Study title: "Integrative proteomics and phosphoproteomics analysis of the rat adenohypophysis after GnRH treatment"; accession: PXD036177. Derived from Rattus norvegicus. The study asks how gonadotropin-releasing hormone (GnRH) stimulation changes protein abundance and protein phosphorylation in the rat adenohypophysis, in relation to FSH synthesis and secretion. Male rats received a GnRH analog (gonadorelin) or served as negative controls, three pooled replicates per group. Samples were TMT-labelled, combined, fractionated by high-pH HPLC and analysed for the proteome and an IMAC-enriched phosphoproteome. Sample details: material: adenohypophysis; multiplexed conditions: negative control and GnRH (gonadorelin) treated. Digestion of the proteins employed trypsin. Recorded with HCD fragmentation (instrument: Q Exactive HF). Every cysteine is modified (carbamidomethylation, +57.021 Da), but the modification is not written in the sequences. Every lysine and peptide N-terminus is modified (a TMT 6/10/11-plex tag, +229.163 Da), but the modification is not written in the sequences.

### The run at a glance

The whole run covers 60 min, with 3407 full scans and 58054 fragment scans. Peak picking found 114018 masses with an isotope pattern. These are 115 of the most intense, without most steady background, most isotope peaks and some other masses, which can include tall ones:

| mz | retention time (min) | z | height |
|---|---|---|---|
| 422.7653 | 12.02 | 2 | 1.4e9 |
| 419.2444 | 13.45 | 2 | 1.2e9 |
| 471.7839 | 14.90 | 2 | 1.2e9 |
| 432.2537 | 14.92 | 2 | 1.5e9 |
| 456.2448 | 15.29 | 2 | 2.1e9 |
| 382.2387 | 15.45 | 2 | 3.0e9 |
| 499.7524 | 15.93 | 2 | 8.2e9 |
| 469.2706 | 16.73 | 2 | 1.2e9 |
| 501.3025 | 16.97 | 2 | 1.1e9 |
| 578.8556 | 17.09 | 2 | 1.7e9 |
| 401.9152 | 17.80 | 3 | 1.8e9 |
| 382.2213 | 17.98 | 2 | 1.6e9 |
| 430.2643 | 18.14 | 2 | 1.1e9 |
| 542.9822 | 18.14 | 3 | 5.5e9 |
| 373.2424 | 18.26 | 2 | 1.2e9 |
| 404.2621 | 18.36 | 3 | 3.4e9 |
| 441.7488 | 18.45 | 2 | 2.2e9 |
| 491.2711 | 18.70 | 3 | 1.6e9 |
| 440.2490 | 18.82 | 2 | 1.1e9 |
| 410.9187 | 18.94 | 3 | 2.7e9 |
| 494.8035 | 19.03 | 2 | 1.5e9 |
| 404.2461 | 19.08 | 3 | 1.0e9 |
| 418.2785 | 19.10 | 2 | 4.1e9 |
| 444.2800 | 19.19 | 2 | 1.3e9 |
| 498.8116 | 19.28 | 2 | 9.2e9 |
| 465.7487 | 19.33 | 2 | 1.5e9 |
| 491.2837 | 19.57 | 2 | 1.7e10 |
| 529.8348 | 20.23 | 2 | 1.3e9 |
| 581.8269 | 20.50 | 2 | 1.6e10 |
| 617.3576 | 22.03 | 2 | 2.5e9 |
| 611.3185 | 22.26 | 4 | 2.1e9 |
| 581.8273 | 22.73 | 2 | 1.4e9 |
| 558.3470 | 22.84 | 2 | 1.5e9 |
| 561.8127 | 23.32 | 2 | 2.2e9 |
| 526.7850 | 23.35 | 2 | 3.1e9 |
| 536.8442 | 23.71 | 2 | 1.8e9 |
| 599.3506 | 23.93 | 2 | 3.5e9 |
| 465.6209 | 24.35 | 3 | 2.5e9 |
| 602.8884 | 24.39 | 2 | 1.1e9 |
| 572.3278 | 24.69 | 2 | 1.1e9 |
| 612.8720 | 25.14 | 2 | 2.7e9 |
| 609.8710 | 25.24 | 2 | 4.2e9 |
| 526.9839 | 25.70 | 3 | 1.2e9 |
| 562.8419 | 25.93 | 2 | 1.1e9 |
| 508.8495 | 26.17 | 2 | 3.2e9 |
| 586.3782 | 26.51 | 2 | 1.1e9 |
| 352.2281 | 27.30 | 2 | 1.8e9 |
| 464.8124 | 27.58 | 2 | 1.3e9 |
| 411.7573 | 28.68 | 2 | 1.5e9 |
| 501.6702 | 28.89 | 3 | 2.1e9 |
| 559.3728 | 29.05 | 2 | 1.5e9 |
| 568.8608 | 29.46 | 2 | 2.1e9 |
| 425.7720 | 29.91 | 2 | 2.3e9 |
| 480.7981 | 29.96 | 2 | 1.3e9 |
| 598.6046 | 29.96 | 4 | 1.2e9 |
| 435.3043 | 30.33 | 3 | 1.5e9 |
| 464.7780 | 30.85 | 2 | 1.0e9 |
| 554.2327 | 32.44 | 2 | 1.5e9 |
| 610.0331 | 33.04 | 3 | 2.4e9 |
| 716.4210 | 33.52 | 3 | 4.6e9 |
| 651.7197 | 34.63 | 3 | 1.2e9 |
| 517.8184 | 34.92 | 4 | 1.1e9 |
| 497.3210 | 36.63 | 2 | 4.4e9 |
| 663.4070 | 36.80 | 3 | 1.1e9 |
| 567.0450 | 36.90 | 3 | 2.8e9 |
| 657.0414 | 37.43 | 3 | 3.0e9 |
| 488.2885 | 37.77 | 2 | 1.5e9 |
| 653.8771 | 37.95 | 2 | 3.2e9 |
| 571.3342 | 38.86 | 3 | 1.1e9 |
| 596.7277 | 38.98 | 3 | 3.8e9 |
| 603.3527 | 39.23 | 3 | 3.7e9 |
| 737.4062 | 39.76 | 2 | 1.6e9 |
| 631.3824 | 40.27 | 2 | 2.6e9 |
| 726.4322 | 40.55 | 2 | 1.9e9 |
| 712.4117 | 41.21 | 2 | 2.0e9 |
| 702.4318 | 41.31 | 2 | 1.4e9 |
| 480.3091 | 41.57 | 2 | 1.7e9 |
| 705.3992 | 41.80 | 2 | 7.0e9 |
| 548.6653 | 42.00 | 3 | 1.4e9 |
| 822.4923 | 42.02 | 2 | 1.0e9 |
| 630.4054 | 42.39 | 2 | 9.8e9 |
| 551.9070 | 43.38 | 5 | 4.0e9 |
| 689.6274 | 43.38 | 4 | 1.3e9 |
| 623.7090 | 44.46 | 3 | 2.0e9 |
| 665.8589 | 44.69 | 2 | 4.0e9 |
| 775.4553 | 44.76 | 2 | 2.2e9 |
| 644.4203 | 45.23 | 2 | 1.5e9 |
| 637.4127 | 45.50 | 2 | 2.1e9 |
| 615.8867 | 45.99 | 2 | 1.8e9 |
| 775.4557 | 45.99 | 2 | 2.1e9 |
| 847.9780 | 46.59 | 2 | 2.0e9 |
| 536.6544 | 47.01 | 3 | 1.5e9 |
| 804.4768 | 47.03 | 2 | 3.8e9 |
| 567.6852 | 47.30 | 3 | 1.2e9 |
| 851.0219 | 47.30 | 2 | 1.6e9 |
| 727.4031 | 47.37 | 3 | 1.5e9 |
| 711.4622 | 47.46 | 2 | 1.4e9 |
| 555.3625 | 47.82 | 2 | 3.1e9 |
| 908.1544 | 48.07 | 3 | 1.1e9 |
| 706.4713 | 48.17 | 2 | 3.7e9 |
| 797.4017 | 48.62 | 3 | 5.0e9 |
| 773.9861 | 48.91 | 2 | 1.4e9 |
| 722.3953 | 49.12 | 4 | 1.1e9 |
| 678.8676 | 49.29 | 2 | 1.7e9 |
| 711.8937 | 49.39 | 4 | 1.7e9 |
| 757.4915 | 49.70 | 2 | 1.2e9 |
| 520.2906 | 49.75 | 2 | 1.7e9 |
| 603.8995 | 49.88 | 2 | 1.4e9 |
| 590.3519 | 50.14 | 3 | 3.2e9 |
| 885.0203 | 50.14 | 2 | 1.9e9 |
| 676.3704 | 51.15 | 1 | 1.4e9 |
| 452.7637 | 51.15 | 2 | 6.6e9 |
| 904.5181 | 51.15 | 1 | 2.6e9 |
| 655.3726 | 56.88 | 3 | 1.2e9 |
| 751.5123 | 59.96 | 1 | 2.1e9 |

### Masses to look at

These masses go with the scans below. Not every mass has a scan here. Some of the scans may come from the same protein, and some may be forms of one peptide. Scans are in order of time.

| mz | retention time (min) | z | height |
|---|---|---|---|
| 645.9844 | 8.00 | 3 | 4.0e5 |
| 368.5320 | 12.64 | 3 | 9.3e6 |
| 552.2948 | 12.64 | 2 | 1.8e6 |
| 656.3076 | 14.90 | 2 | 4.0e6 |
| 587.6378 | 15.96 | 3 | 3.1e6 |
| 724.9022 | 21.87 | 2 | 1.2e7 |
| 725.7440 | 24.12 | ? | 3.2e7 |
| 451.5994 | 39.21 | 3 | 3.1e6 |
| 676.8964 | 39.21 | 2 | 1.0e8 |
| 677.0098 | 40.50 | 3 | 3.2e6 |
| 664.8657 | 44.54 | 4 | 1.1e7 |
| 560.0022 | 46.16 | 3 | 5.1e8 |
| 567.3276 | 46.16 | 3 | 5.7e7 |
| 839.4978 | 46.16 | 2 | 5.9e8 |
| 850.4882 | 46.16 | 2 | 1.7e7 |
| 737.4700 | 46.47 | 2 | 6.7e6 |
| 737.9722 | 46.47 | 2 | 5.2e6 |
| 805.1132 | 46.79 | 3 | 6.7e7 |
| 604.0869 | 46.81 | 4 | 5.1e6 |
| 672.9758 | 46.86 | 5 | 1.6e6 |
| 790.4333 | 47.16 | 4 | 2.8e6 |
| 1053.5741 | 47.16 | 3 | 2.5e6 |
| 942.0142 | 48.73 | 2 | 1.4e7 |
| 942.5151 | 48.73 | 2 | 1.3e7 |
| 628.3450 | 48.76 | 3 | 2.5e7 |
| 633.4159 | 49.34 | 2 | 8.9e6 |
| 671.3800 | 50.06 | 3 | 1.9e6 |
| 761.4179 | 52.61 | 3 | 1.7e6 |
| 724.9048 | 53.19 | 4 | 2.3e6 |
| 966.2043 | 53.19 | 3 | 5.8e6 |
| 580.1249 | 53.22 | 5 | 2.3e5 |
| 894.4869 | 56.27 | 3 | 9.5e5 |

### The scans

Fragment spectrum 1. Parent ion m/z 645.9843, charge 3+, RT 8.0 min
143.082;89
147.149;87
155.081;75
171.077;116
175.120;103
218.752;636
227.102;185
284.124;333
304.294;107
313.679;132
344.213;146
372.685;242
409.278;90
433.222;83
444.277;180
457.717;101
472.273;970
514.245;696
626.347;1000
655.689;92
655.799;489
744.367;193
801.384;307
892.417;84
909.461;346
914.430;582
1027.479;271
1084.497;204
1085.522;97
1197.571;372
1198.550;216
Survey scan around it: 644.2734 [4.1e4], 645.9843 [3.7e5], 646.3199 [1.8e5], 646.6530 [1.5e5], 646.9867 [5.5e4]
Likeliest peptide: NQPGP[+15.9949]P[+15.9949]GP[+15.9949]P[+15.9949]GP[+15.9949]P[+15.9949]GSAGAR [fair]
Explained peaks:
143.082 int GP[+15.9949]-CO
155.081 int PG
171.077 int GP[+15.9949]
175.120 y1
227.102 int P[+15.9949]P[+15.9949]
284.124 int GP[+15.9949]P[+15.9949]
344.213 b1
372.685 y8^2+
444.277 a2
457.717 y10^2+
472.273 b2
514.245 y11^2+
626.347 b4
655.799 y14^2+
744.367 y8
801.384 y9
909.461 b7
914.430 y10
1027.479 y11
1084.497 y12
1197.571 y13

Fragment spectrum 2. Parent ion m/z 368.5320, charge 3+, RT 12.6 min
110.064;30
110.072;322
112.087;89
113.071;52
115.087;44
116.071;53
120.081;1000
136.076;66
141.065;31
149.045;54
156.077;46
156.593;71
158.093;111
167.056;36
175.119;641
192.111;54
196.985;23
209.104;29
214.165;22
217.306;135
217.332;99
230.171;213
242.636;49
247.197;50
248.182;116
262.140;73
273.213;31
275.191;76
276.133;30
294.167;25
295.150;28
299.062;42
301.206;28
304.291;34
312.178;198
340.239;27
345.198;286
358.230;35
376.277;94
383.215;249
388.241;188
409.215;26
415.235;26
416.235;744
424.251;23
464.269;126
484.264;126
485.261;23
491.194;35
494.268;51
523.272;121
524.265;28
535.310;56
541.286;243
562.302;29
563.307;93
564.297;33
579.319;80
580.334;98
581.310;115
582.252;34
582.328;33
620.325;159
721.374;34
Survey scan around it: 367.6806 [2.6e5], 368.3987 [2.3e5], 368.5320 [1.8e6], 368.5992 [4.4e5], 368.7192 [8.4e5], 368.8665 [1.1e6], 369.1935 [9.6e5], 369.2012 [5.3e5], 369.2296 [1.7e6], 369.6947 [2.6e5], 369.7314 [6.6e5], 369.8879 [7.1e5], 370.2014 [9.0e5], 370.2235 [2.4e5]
Likeliest peptide: DAFGTAHR [firm]
Explained peaks:
110.072 immonium H
112.087 immonium R-NH3
120.081 immonium F
156.593 y2^2+
158.093 y1-NH3
175.119 y1
192.111 y3^2+
209.104 int AH
230.171 tag ion
242.636 y4^2+
262.140 y5-H2O^2+
276.133 int AFG
294.167 y2-H2O
295.150 y2-NH3
312.178 y2
345.198 b1
383.215 y3
388.241 a2
416.235 b2
484.264 y4
523.272 y5-H2O
535.310 a3
541.286 y5
563.307 b3
620.325 b4
721.374 b5

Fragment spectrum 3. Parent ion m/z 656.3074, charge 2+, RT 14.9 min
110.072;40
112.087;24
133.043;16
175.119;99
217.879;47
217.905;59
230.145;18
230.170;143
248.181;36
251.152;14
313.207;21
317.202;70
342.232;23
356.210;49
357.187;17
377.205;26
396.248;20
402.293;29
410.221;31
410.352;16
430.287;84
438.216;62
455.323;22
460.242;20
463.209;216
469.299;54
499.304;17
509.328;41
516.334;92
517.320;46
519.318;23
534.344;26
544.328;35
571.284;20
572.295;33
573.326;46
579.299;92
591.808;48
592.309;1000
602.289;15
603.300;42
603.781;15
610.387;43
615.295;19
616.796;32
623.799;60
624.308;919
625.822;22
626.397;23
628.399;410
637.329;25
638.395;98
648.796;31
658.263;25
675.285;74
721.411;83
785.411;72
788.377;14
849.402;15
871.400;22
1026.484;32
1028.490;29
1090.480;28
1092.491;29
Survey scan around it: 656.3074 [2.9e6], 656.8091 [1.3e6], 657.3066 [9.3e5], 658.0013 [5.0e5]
Likeliest peptide: M[+15.9949]M[+15.9949]IPDCQR [good]
Explained peaks:
112.087 immonium R-NH3
133.043 immonium C(cam)
175.119 y1
230.170 tag ion
377.205 b1
460.242 b2-CH4SO
463.209 y3
573.326 b3-CH4SO
624.308 precursor-CH4SO^2+
637.329 b3
658.263 y5-NH3
675.285 y5
785.411 b5-CH4SO
788.377 y6
849.402 b5

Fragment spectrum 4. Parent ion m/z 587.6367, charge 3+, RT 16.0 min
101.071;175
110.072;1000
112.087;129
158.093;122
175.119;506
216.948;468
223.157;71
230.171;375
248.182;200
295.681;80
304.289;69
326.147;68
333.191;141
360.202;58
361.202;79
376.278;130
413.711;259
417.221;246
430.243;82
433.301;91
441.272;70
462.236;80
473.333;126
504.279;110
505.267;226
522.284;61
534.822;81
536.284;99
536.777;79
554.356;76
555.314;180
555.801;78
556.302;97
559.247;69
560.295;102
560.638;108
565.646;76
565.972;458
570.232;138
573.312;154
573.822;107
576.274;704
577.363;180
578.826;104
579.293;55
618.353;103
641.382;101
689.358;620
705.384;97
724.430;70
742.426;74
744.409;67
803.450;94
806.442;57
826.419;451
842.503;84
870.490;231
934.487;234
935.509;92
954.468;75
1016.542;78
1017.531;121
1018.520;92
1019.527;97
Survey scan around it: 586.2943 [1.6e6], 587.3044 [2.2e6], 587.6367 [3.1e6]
Likeliest peptide: M[+15.9949]QLSTQHLNEASR selected as M+1 [firm]
Explained peaks:
101.071 immonium Q
110.072 immonium H
112.087 immonium R-NH3
158.093 y1-NH3
175.119 y1
230.171 tag ion
333.191 y3
413.711 y7^2+
462.236 y4
505.267 b2
536.284 b7^2+
559.247 y5-NH3
565.972 precursor-CH4SO^3+
576.274 y5
618.353 b3
641.382 b4-CH4SO
689.358 y6
705.384 b4
806.442 b5
826.419 y7
870.490 b6-CH4SO
934.487 b6
954.468 y8

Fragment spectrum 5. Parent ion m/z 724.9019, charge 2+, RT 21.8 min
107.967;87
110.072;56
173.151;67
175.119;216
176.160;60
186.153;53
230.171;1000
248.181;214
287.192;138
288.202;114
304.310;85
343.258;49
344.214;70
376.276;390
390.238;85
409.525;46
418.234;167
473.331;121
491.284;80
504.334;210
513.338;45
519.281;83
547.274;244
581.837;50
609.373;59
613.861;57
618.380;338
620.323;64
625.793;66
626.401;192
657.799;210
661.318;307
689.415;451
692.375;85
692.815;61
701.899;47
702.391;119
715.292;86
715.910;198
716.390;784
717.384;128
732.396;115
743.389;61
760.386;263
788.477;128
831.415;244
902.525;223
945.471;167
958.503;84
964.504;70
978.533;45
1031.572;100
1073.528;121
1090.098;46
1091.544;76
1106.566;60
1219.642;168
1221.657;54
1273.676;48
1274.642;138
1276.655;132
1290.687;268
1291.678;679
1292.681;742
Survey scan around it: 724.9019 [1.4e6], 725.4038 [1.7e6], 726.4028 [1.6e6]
Likeliest peptide: NFPQDNQK [firm]
Explained peaks:
230.171 tag ion
344.214 b1
376.276 y1
491.284 b2
504.334 y2
618.380 y3
716.390 b4
831.415 b5
945.471 b6
958.503 y6
1073.528 b7

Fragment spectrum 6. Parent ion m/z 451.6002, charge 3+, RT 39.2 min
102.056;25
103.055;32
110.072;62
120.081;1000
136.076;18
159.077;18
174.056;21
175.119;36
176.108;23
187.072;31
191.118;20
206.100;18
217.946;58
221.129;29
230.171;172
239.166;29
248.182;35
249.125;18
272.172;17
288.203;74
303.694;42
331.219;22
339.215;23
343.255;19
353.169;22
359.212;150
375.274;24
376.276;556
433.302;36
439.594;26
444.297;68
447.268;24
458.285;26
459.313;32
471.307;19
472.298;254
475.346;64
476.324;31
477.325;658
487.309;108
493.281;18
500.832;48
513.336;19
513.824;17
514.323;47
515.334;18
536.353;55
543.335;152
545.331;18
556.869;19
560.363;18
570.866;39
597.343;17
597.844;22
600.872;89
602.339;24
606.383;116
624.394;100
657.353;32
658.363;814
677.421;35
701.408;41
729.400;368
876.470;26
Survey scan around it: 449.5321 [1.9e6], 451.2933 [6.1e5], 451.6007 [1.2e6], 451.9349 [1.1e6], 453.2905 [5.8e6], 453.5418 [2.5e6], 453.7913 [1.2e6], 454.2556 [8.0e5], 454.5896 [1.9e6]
Likeliest peptide: EIADAFTK [firm]
Explained peaks:
102.056 immonium E
120.081 immonium F
159.077 int AD-CO
187.072 int AD
221.129 int FT-CO
230.171 tag ion
239.166 y2^2+
249.125 int FT
303.694 y3-H2O^2+
331.219 a1
339.215 y4-H2O^2+
359.212 b1
376.276 y1
459.313 y2-H2O
472.298 b2
477.325 y2
543.335 b3
606.383 y3-H2O
624.394 y3
658.363 b4
677.421 y4-H2O
701.408 a5
729.400 b5
876.470 b6

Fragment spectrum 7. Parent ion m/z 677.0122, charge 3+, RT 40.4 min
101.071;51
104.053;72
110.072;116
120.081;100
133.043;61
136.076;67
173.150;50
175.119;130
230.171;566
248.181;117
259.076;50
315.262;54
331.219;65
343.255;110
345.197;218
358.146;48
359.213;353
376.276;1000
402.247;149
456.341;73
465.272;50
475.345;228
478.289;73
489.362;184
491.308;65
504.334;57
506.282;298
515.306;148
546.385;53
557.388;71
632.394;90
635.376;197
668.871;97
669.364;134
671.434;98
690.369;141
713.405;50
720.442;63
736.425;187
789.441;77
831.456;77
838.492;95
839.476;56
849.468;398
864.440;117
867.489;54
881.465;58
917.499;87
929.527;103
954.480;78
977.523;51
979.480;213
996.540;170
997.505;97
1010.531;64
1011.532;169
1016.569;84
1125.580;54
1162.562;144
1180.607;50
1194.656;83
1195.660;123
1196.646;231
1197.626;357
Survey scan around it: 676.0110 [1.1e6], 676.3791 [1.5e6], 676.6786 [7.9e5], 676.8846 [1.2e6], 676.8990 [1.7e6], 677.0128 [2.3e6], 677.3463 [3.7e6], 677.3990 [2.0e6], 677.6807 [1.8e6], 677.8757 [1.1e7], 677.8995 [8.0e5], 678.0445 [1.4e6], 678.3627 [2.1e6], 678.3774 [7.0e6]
Likeliest peptide: ILTNCTDDMTCVK [firm]
Explained peaks:
104.053 immonium M
133.043 immonium C(cam)
230.171 tag ion
315.262 a1
343.255 b1
376.276 y1
456.341 b2
475.345 y2
557.388 b3
635.376 y3
671.434 b4
736.425 y4
831.456 b5
1162.562 b8

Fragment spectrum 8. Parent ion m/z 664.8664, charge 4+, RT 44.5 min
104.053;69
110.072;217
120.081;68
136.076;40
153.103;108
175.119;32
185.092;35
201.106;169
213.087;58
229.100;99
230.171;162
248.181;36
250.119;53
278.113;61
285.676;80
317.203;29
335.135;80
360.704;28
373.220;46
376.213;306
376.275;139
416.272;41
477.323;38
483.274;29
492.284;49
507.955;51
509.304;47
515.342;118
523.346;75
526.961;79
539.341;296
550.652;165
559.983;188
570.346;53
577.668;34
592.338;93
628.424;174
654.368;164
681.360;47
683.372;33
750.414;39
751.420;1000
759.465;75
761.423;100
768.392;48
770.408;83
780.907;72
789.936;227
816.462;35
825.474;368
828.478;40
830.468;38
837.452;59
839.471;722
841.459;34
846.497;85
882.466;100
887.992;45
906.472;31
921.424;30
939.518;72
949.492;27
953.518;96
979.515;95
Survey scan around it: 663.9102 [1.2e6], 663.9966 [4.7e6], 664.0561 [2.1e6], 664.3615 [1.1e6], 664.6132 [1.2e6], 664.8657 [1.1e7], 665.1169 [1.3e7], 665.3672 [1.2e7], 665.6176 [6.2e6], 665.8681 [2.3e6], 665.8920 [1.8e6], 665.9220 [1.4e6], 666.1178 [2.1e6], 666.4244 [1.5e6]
Likeliest peptide: SVVLMSHLGRPDGVPMPDKY [firm]
Explained peaks:
104.053 immonium M
110.072 immonium H
136.076 immonium Y
185.092 int PD-CO
201.106 int PM-CO
213.087 int PD
229.100 int PM
230.171 tag ion
317.203 b1
376.213 y4^2+
416.272 b2
483.274 b7-H2O^2+
492.284 b7^2+
507.955 b12^3+
515.342 b3
526.961 b13^3+
539.341 y2
559.983 b14^3+
570.346 int PDK
592.338 b15^3+
628.424 b4
654.368 y3
751.420 y4
759.465 b5
761.423 b12^2+
780.907 y12^2+
789.936 b13^2+
830.468 b14-H2O^2+
837.452 y13^2+
839.471 b14^2+
846.497 b6
882.466 y5
887.992 b15^2+
949.492 y15^2+
953.518 b16^2+
979.515 y6

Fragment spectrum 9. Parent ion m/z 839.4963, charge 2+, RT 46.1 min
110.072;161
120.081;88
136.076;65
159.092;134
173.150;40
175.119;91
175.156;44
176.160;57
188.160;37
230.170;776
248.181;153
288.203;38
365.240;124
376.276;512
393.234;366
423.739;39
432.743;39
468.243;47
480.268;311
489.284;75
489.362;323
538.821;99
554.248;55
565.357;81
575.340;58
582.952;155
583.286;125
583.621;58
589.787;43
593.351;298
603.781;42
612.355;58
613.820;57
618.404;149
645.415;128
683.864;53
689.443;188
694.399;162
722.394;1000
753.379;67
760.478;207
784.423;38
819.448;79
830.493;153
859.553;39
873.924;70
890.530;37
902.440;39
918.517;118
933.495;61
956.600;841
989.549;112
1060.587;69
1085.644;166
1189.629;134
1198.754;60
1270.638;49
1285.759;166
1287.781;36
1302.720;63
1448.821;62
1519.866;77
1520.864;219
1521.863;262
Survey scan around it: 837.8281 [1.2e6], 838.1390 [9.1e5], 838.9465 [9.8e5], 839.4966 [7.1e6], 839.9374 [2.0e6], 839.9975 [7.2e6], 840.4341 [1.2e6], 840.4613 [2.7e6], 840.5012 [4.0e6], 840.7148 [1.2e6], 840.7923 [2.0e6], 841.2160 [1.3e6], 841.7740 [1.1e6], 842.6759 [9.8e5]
Likeliest peptide: YSLEPVAAELK [firm]
Explained peaks:
136.076 immonium Y
230.170 tag ion
365.240 a1
376.276 y1
393.234 b1
468.243 int PVAAE
480.268 b2
489.362 y2
565.357 a3
575.340 b3-H2O
593.351 b3
618.404 y3
689.443 y4
694.399 a4
722.394 b4
760.478 y5
819.448 b5
830.493 precursor-H2O^2+
859.553 y6
918.517 b6
956.600 y7
989.549 b7
1060.587 b8
1085.644 y8
1189.629 b9
1285.759 y10
1302.720 b10

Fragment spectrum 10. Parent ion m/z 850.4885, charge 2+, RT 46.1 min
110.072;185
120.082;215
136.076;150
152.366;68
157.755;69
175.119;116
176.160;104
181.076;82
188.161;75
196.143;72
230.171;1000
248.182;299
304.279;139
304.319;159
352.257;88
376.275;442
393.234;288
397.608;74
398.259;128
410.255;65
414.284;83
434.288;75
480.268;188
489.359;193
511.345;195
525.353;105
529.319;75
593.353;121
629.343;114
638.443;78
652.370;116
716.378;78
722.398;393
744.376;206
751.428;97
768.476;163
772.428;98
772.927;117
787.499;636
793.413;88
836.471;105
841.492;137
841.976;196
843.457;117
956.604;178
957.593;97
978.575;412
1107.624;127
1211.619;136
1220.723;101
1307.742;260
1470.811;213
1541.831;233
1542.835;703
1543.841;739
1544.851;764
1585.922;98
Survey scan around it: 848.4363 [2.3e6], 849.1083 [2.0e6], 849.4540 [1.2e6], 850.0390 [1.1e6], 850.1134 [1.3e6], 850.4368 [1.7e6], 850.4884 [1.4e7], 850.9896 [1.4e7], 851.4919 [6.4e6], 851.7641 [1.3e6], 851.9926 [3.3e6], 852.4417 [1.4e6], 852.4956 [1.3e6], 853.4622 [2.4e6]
Relative to scan 9, the neutral mass is about 21.98 Da heavier. The peaks in common include scan 9's b1, b2, b3, b4, y1 and y2. Moved by the same mass: scan 9's b9 to 1211.619, y7 to 978.575, y8 to 1107.624, y10 to 1307.742.
Likeliest peptide: YSLEPVAAELK, carrying a sodium ion in place of a proton (+21.982 Da) at an undetermined site [good]
Explained peaks:
136.076 immonium Y
230.171 tag ion
376.275 y1
393.234 b1
480.268 b2
489.359 y2
593.353 b3
722.398 b4
841.492 precursor-H2O^2+
841.976 precursor-NH3^2+
978.575 y7
1107.624 y8
1211.619 b9
1220.723 y9
1307.742 y10

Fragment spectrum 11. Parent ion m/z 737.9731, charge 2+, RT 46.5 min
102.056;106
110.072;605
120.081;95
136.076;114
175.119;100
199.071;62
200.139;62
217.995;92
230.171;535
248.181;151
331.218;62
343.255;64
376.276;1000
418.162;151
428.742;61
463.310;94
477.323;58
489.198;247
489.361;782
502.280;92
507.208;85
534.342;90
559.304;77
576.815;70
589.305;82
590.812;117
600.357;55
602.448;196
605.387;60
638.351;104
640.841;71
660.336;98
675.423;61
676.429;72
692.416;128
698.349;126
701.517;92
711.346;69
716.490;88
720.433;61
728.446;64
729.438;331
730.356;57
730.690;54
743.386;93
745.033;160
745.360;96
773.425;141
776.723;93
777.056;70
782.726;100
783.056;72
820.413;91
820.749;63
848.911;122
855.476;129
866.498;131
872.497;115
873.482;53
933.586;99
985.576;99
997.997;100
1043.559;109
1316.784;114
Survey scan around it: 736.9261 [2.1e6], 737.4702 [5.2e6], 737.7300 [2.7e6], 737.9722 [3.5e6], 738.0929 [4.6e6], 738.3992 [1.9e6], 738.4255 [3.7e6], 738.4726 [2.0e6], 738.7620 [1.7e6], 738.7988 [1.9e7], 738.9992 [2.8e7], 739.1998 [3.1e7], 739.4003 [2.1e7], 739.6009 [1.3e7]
Likeliest peptide: TEEAIVLLK selected as M+1 [firm]
Explained peaks:
102.056 immonium E
230.171 tag ion
331.218 b1
376.276 y1
489.361 y2
589.305 b3
602.448 y3
660.336 b4
701.517 y4
773.425 b5
872.497 b6
985.576 b7

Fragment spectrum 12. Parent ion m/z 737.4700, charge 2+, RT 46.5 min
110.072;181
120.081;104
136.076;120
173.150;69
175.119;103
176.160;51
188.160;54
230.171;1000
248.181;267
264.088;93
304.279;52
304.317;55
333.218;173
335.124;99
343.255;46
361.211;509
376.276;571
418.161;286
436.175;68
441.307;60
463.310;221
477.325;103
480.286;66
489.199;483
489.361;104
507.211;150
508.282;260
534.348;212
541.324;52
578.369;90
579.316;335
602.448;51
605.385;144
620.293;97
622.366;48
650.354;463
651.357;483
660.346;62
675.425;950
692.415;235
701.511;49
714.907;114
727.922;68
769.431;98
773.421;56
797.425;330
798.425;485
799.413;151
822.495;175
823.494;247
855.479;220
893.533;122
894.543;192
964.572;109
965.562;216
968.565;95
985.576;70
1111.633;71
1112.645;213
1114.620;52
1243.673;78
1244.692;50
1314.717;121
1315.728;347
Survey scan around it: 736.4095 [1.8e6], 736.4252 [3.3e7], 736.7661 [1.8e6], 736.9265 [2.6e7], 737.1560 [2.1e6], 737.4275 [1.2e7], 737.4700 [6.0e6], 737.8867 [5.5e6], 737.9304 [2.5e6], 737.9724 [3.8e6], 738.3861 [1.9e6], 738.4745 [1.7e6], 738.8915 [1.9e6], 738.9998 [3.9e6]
Likeliest peptide: TEEAIVLLK [fair]
Explained peaks:
230.171 tag ion
376.276 y1
489.361 y2
602.448 y3
660.346 b4
701.511 y4
773.421 b5
985.576 b7
Probable co-eluting peptide: MFAAFPTTK, charge 2, m/z 736.42; its peaks: y2 477.325, b2 508.282, y3 578.369, b3 579.316, b4 650.354, y4 675.425, b5 797.425, y5 822.495, y6 893.533, y7 964.572, y8 1111.633

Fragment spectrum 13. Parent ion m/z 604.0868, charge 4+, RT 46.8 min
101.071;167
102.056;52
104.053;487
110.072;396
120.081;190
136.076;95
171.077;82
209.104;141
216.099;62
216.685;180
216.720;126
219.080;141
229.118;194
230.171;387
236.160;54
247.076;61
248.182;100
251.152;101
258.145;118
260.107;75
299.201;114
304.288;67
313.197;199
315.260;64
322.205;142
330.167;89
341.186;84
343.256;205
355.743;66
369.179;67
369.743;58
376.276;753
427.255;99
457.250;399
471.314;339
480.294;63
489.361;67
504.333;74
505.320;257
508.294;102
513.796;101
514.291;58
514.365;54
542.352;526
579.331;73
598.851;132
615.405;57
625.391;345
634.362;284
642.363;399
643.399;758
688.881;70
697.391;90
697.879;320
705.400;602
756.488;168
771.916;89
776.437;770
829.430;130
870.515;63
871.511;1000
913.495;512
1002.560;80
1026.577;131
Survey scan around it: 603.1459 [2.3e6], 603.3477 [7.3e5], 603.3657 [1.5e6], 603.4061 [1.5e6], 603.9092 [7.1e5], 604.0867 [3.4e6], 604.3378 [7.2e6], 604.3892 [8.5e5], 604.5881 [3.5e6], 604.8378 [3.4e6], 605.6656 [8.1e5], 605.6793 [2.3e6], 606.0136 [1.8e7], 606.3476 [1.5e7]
Likeliest peptide: LQATLDMQSGIIHAAEEK [firm]
Explained peaks:
101.071 immonium Q
102.056 immonium E
104.053 immonium M
110.072 immonium H
209.104 int HA
216.099 int QS
219.080 int DM-CO
229.118 int LD
230.171 tag ion
247.076 int DM
251.152 int IH
258.145 int SGI
260.107 int MQ
315.260 a1
330.167 int TLD
343.256 b1
376.276 y1
457.250 y6^2+
471.314 b2
505.320 y2
513.796 y7^2+
542.352 b3
598.851 y9^2+
615.405 a4
625.391 b4-H2O
634.362 y3
642.363 y10^2+
643.399 b4
697.391 y11-H2O^2+
697.879 y11-NH3^2+
705.400 y4
756.488 b5
771.916 y12^2+
776.437 y5
829.430 y13^2+
871.511 b6
913.495 y6
1002.560 b7
1026.577 y7

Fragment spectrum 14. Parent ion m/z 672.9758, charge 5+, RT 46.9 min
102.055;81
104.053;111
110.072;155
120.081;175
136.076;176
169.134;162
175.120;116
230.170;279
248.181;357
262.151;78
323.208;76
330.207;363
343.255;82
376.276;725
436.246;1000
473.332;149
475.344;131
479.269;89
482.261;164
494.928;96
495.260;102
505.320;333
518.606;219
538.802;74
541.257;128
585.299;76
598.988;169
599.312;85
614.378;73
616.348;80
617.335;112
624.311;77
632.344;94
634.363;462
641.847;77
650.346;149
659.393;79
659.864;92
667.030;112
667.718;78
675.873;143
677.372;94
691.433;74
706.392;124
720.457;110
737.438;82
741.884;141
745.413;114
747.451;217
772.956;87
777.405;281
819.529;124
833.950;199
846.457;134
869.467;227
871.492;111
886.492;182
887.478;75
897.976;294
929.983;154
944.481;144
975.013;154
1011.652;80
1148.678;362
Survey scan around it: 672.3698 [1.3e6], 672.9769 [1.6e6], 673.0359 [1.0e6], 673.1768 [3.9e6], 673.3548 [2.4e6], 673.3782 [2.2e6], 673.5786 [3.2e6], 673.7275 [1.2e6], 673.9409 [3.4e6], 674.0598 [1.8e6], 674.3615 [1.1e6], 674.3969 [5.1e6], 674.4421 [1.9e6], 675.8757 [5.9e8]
Likeliest peptide: AEHHSLAGHLAEALAGPGPVAGVELLEEK [firm]
Explained peaks:
102.055 immonium E
110.072 immonium H
230.170 tag ion
376.276 y1
494.928 b12^3+
495.260 b12^3+ M+1
505.320 y2
518.606 b13^3+
585.299 b9^2+
598.988 b16^3+
616.348 y3-H2O
617.335 y3-NH3
634.363 y3
641.847 b10^2+
650.346 b18^3+
677.372 b11^2+
741.884 b12^2+
747.451 y4
777.405 b13^2+
833.950 b14^2+
869.467 b15^2+
886.492 y25^3+
897.976 b16^2+
975.013 b18^2+

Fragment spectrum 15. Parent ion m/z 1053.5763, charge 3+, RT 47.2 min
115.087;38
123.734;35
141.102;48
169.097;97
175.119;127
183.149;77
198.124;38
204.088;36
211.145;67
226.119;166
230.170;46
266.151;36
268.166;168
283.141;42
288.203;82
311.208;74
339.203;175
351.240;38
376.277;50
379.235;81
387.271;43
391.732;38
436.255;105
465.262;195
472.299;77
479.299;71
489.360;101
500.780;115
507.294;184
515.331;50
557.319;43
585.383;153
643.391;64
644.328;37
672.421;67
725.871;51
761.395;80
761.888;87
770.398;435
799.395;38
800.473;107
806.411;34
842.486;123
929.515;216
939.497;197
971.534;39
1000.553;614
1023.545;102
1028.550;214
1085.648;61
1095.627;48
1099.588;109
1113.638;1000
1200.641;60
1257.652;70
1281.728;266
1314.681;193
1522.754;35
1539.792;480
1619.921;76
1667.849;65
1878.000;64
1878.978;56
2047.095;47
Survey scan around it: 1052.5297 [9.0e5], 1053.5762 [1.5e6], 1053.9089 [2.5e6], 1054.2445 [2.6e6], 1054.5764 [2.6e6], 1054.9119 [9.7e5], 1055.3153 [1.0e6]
Likeliest peptide: EILSQEALPAPLGAPQGGTAGEAQQQVLR [firm]
Explained peaks:
141.102 int PA-CO
169.097 int PA
175.119 y1
183.149 int LP-CO
198.124 int PQ-CO
211.145 int LP
226.119 int PQ
230.170 tag ion
266.151 int PAP
268.166 int PLG
283.141 int PQG
288.203 y2
339.203 int APLG
379.235 int LPAP
387.271 y3
436.255 int PAPLG
472.299 b2
507.294 int PAPLGA
515.331 y4
585.383 b3
643.391 y5
672.421 b4
761.395 y15-H2O^2+
761.888 y15-NH3^2+
770.398 y15^2+
800.473 b5
842.486 y7
929.515 b6
939.497 y19^2+
971.534 y8
1000.553 b7
1023.545 y21^2+
1028.550 y9
1085.648 a8
1095.627 b8-H2O
1099.588 y10
1113.638 b8
1200.641 y11
1257.652 y12
1281.728 b10
1314.681 y13
1522.754 y15-NH3
1539.792 y15
1619.921 b14
1667.849 y17
1878.000 y19

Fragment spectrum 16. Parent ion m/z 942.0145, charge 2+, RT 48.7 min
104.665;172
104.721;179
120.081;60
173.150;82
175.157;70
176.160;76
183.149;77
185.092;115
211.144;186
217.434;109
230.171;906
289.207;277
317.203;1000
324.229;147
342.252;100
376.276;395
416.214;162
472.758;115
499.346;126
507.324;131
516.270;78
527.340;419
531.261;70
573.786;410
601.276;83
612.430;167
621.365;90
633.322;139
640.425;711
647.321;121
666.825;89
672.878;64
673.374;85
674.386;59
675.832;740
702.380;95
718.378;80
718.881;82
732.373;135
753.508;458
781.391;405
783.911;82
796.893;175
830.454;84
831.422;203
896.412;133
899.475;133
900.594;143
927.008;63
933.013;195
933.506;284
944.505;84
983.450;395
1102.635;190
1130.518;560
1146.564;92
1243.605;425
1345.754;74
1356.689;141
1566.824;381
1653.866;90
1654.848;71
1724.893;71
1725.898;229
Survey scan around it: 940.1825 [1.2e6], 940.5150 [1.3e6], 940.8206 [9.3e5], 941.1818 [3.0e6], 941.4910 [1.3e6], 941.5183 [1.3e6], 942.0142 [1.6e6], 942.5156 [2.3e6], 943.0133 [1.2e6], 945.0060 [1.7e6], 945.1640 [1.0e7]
Likeliest peptide: SPLIIFSDCNMK [firm]
Explained peaks:
120.081 immonium F
183.149 int PL-CO
211.144 int PL
230.171 tag ion
289.207 a1
317.203 b1
324.229 int PLI
376.276 y1
499.346 a3
527.340 b3
612.430 a4
621.365 y3
640.425 b4
753.508 b5
781.391 y4
783.911 y11^2+
896.412 y5
933.013 precursor-H2O^2+
933.506 precursor-NH3^2+
983.450 y6
1102.635 b8
1130.518 y7
1243.605 y8
1356.689 y9
1566.824 y11

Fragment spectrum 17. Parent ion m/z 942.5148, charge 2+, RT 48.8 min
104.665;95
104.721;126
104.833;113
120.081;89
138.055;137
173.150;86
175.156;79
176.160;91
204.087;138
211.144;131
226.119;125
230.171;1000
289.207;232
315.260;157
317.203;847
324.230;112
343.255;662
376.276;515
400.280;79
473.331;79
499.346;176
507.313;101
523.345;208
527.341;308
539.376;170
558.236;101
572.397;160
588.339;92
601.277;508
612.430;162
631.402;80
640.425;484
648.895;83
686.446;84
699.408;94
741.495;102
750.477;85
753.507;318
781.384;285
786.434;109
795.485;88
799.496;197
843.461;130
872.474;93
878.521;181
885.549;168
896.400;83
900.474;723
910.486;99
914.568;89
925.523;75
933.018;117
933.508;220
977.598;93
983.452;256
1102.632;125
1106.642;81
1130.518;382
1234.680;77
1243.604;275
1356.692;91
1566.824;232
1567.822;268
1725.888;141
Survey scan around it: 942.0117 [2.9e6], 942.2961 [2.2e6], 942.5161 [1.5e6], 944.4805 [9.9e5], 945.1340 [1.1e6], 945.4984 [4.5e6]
Likeliest peptide: SPLIIFSDCNMK selected as M+1 [firm]
Explained peaks:
120.081 immonium F
230.171 tag ion
289.207 a1
317.203 b1
324.230 int PLI
376.276 y1
499.346 a3
507.313 y2
527.341 b3
612.430 a4
640.425 b4
753.507 b5
781.384 y4
933.018 precursor-H2O^2+
933.508 precursor-NH3^2+
983.452 y6
1102.632 b8
1130.518 y7
1243.604 y8
1356.692 y9
1566.824 y11
1567.822 y11 M+1

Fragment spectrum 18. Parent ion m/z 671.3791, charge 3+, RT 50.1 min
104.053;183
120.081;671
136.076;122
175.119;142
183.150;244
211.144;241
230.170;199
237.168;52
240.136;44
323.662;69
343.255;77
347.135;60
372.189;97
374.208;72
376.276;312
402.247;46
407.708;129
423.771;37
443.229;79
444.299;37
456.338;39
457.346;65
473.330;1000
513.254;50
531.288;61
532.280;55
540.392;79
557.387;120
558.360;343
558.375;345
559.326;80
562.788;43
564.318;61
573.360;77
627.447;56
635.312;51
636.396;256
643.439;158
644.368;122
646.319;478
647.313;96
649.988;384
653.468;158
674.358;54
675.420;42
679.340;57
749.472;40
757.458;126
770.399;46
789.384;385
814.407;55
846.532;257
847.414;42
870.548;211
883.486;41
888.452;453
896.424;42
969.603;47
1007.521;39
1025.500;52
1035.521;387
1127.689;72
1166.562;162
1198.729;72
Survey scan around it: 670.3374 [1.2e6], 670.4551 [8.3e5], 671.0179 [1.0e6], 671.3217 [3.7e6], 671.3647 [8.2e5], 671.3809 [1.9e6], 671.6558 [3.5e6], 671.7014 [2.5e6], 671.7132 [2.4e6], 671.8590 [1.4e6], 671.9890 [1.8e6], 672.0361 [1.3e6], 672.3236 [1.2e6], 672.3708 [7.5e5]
Likeliest peptide: ACANPAAGTVILLENLR [firm]
Explained peaks:
175.119 y1
230.170 tag ion
402.247 y3
443.229 b2-H2O
531.288 y4
532.280 b3
644.368 y5
646.319 b4
757.458 y6
814.407 b6
870.548 y7
969.603 y8
1025.500 b9-H2O
1127.689 y10
1198.729 y11

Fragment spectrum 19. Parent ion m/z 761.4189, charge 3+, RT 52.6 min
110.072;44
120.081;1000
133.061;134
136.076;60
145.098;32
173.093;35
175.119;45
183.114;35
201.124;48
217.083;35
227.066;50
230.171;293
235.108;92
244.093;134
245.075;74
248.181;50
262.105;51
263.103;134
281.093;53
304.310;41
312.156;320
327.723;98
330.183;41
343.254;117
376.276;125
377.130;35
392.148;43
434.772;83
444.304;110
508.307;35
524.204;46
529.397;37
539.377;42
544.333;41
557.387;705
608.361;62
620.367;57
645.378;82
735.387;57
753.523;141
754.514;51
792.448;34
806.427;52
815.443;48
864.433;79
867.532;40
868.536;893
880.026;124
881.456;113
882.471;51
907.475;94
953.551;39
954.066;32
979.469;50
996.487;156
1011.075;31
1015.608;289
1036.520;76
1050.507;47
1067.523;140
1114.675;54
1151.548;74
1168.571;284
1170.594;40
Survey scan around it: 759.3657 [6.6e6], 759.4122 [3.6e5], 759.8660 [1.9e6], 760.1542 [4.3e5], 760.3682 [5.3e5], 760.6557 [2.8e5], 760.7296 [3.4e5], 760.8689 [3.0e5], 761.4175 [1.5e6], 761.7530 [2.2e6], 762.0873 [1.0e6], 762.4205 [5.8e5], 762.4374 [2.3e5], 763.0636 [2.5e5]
Likeliest peptide: ITLPVDFVTADKFDEN [firm]
Explained peaks:
120.081 immonium F
133.061 y1
145.098 int TA-CO
173.093 int TA
183.114 int VT-H2O
201.124 int VT
230.171 tag ion
235.108 int DF-CO
244.093 y2-H2O
245.075 y2-NH3
262.105 y2
263.103 int DF
312.156 int PVD
343.254 b1
377.130 y3
392.148 int FDE
444.304 b2
524.204 y4
529.397 a3
539.377 b3-H2O
544.333 int ADK
557.387 b3
645.378 int TADK
735.387 int DKFD
864.433 y5-NH3
868.536 b6
880.026 b12^2+
881.456 y5
979.469 y6-NH3
996.487 y6
1011.075 b14^2+
1015.608 b7
1067.523 y7
1114.675 b8
1151.548 y8-NH3
1168.571 y8

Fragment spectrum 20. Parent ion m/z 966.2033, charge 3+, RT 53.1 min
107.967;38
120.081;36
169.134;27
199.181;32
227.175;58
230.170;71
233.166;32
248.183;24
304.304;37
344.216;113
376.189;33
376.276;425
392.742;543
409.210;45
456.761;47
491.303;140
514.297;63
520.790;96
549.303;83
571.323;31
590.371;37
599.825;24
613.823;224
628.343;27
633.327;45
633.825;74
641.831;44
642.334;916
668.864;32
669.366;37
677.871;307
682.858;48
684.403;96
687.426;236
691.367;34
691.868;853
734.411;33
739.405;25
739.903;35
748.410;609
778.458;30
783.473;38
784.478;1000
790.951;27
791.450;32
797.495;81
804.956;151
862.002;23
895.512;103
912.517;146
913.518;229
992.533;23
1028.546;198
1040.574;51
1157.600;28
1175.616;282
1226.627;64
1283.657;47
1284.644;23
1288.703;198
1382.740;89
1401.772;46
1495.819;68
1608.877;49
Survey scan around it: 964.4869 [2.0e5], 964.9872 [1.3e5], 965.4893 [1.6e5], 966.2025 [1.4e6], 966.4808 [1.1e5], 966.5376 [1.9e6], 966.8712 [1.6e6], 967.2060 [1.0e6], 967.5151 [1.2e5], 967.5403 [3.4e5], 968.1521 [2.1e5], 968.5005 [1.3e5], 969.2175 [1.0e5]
Likeliest peptide: FHGILDQGEGVLIIFDEPPVDK [firm]
Explained peaks:
120.081 immonium F
199.181 int IL-CO
227.175 int IL
230.170 tag ion
344.216 y4^2+
376.189 int IFD
376.276 y1
392.742 y5^2+
409.210 int PPVD
456.761 b6^2+
491.303 y2
514.297 b2
520.790 b7^2+
549.303 b8^2+
571.323 b3
590.371 y3
613.823 b9^2+
633.327 b10-H2O^2+
633.825 b10-NH3^2+
642.334 b10^2+
682.858 b11-H2O^2+
684.403 b4
687.426 y4
691.868 b11^2+
739.405 b12-H2O^2+
739.903 b12-NH3^2+
748.410 b12^2+
784.478 y5
797.495 b5
804.956 b13^2+
895.512 y6-H2O
912.517 b6
913.518 y6
992.533 b16^2+
1028.546 y7
1040.574 b7
1157.600 y8-H2O
1175.616 y8
1226.627 b9
1283.657 b10
1288.703 y9
1382.740 b11
1401.772 y10
1495.819 b12

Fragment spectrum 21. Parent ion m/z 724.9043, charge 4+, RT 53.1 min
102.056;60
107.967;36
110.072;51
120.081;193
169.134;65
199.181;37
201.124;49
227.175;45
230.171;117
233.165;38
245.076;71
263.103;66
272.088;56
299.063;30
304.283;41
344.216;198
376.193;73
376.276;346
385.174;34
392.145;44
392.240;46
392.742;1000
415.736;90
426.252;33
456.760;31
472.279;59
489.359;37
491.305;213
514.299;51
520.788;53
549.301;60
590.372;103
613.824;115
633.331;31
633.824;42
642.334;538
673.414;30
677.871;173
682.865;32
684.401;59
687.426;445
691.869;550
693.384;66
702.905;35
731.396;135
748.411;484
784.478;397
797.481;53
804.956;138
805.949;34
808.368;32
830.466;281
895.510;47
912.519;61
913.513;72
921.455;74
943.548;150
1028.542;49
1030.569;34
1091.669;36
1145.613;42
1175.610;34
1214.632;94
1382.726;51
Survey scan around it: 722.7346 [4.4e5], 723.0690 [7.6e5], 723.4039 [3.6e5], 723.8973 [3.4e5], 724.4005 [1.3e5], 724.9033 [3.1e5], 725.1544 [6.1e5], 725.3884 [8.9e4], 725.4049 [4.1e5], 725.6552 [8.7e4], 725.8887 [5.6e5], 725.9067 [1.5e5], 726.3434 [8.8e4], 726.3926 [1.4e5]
The same neutral mass as scan 20, in a different charge state and at about the same time. The peaks in common include that scan's y3, y4, y4^2+, y5, y5^2+, y6, y7 and y8.
Likeliest peptide: FHGILDQGEGVLIIFDEPPVDK [firm]
Explained peaks:
102.056 immonium E
110.072 immonium H
120.081 immonium F
199.181 int IL-CO
227.175 int IL
230.171 tag ion
245.076 int DE
263.103 int FD
344.216 y4^2+
376.276 y1
392.145 int FDE
392.742 y5^2+
456.760 b6^2+
491.305 y2
514.299 b2
520.788 b7^2+
549.301 b8^2+
590.372 y3
613.824 b9^2+
633.331 b10-H2O^2+
633.824 b10-NH3^2+
642.334 b10^2+
682.865 b11-H2O^2+
684.401 b4
687.426 y4
691.869 b11^2+
748.411 b12^2+
784.478 y5
797.481 b5
804.956 b13^2+
895.510 y6-H2O
912.519 b6
913.513 y6
1028.542 y7
1145.613 b19-NH3^2+
1175.610 y8
1382.726 b11

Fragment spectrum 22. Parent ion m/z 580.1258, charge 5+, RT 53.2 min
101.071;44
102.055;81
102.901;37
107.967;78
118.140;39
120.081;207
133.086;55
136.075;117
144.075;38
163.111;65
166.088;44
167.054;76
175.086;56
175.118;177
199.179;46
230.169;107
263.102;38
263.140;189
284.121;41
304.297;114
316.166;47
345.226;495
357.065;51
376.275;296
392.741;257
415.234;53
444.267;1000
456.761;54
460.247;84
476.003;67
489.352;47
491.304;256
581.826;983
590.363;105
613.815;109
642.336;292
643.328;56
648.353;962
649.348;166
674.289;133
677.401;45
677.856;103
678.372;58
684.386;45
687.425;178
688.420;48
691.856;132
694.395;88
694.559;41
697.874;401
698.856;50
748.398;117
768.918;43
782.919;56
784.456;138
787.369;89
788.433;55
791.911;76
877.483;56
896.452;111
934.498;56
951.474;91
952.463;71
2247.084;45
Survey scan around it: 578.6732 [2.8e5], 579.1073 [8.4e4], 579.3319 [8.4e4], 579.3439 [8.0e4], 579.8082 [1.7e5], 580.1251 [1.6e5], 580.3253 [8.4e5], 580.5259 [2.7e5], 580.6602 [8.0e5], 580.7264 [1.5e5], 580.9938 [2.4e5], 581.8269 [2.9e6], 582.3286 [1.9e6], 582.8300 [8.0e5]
Same neutral mass as scan 21, in a different charge state and at about the same time. Shared peaks include scan 21's b10^2+, b11^2+, b12^2+, y1, y2, y3, y4 and y5^2+.
Likeliest peptide: FHGILDQGEGVLIIFDEPPVDK [good]
Explained peaks:
101.071 immonium Q
102.055 immonium E
120.081 immonium F
230.169 tag ion
376.275 y1
392.741 y5^2+
456.761 b6^2+
491.304 y2
590.363 y3
613.815 b9^2+
642.336 b10^2+
687.425 y4
691.856 b11^2+
748.398 b12^2+

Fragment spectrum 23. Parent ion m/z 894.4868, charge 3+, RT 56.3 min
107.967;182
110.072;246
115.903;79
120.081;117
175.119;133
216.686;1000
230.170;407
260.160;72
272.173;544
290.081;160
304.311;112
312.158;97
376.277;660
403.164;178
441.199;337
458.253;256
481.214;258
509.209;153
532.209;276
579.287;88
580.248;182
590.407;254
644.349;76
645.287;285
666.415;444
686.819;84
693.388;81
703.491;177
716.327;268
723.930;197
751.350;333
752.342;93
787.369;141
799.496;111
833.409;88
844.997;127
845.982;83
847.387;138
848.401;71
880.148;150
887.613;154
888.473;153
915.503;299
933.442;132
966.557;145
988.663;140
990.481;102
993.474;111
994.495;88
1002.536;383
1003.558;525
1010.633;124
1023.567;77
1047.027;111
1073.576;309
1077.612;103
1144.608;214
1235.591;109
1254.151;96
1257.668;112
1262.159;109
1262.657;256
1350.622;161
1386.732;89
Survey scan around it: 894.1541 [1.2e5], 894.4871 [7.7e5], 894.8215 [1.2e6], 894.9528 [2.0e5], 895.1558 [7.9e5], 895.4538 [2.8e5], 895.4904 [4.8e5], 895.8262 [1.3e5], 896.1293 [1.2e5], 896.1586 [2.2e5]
Likeliest peptide: no reliable match

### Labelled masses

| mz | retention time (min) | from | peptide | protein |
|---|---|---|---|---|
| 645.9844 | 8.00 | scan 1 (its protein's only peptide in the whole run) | NQPGP[+15.9949]P[+15.9949]GP[+15.9949]P[+15.9949]GP[+15.9949]P[+15.9949]GSAGAR (uncertain) | Col12a1, if the peptide is right (rests on one peptide) |
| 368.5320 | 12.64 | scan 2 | DAFGTAHR | Pgk1 |
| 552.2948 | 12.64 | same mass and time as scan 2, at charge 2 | DAFGTAHR | Pgk1 |
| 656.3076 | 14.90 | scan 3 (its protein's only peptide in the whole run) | M[+15.9949]M[+15.9949]IPDCQR | Tbca (rests on one peptide) |
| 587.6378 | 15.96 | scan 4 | M[+15.9949]QLSTQHLNEASR selected as M+1 | Klc3 |
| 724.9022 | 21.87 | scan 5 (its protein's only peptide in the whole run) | NFPQDNQK | Usp32 (rests on one peptide) |
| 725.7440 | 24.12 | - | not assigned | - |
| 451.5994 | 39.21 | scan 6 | EIADAFTK | Aldh9a1 |
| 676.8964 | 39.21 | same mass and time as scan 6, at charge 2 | EIADAFTK | Aldh9a1 |
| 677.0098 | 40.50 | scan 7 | ILTNCTDDMTCVK | Aldh9a1 |
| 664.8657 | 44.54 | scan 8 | SVVLMSHLGRPDGVPMPDKY | Pgk1 |
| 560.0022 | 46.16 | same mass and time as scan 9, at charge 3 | YSLEPVAAELK | Pgk1 |
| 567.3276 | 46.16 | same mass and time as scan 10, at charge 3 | YSLEPVAAELK + a sodium ion in place of a proton (+21.982 Da) (site open) | Pgk1 |
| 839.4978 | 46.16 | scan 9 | YSLEPVAAELK | Pgk1 |
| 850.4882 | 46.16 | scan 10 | YSLEPVAAELK, carrying a sodium ion in place of a proton (+21.982 Da) at an undetermined site | Pgk1 |
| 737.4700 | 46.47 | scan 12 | TEEAIVLLK (uncertain) | Tmtc1, if the peptide is right |
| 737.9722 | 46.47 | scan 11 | TEEAIVLLK selected as M+1 | Tmtc1 |
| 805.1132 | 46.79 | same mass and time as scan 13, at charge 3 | LQATLDMQSGIIHAAEEK | Psmd11 |
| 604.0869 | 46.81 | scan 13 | LQATLDMQSGIIHAAEEK | Psmd11 |
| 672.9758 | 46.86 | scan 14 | AEHHSLAGHLAEALAGPGPVAGVELLEEK | Klc3 |
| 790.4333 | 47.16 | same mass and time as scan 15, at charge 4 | EILSQEALPAPLGAPQGGTAGEAQQQVLR | Klc3 |
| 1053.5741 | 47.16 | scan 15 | EILSQEALPAPLGAPQGGTAGEAQQQVLR | Klc3 |
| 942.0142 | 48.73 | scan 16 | SPLIIFSDCNMK | Aldh9a1 |
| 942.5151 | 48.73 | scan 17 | SPLIIFSDCNMK selected as M+1 | Aldh9a1 |
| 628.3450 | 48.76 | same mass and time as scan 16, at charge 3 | SPLIIFSDCNMK | Aldh9a1 |
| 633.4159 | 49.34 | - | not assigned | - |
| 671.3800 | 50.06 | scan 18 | ACANPAAGTVILLENLR | Pgk1 |
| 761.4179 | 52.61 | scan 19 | ITLPVDFVTADKFDEN | Pgk1 |
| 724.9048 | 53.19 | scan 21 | FHGILDQGEGVLIIFDEPPVDK | Psmd11 |
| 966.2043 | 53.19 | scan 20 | FHGILDQGEGVLIIFDEPPVDK | Psmd11 |
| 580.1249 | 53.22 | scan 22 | FHGILDQGEGVLIIFDEPPVDK | Psmd11 |
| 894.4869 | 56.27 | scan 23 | not assigned | - |

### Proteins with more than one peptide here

- Scans 2, 8, 9, 10, 18 and 19: 5 peptides of Phosphoglycerate kinase 1 (Pgk1, P16617). These scans cover residues 57-86, 107-123, 164-171 and 280-295 of its 417 residues.
- Scans 4, 14 and 15: 3 peptides of Kinesin light chain 3 (Klc3, Q68G30). These scans cover residues 39-67, 400-428 and 481-493 of its 505 residues.
- Scans 6, 7, 16 and 17: 3 peptides of 4-trimethylaminobutyraldehyde dehydrogenase (Aldh9a1, Q9JLJ3). These scans cover residues 259-270, 299-306 and 377-389 of its 494 residues.
- Scans 13, 20, 21 and 22: 2 peptides of 26S proteasome non-ATPase regulatory subunit 11 (Psmd11, F1LMZ8). These scans cover residues 206-223 and 374-395 of its 422 residues.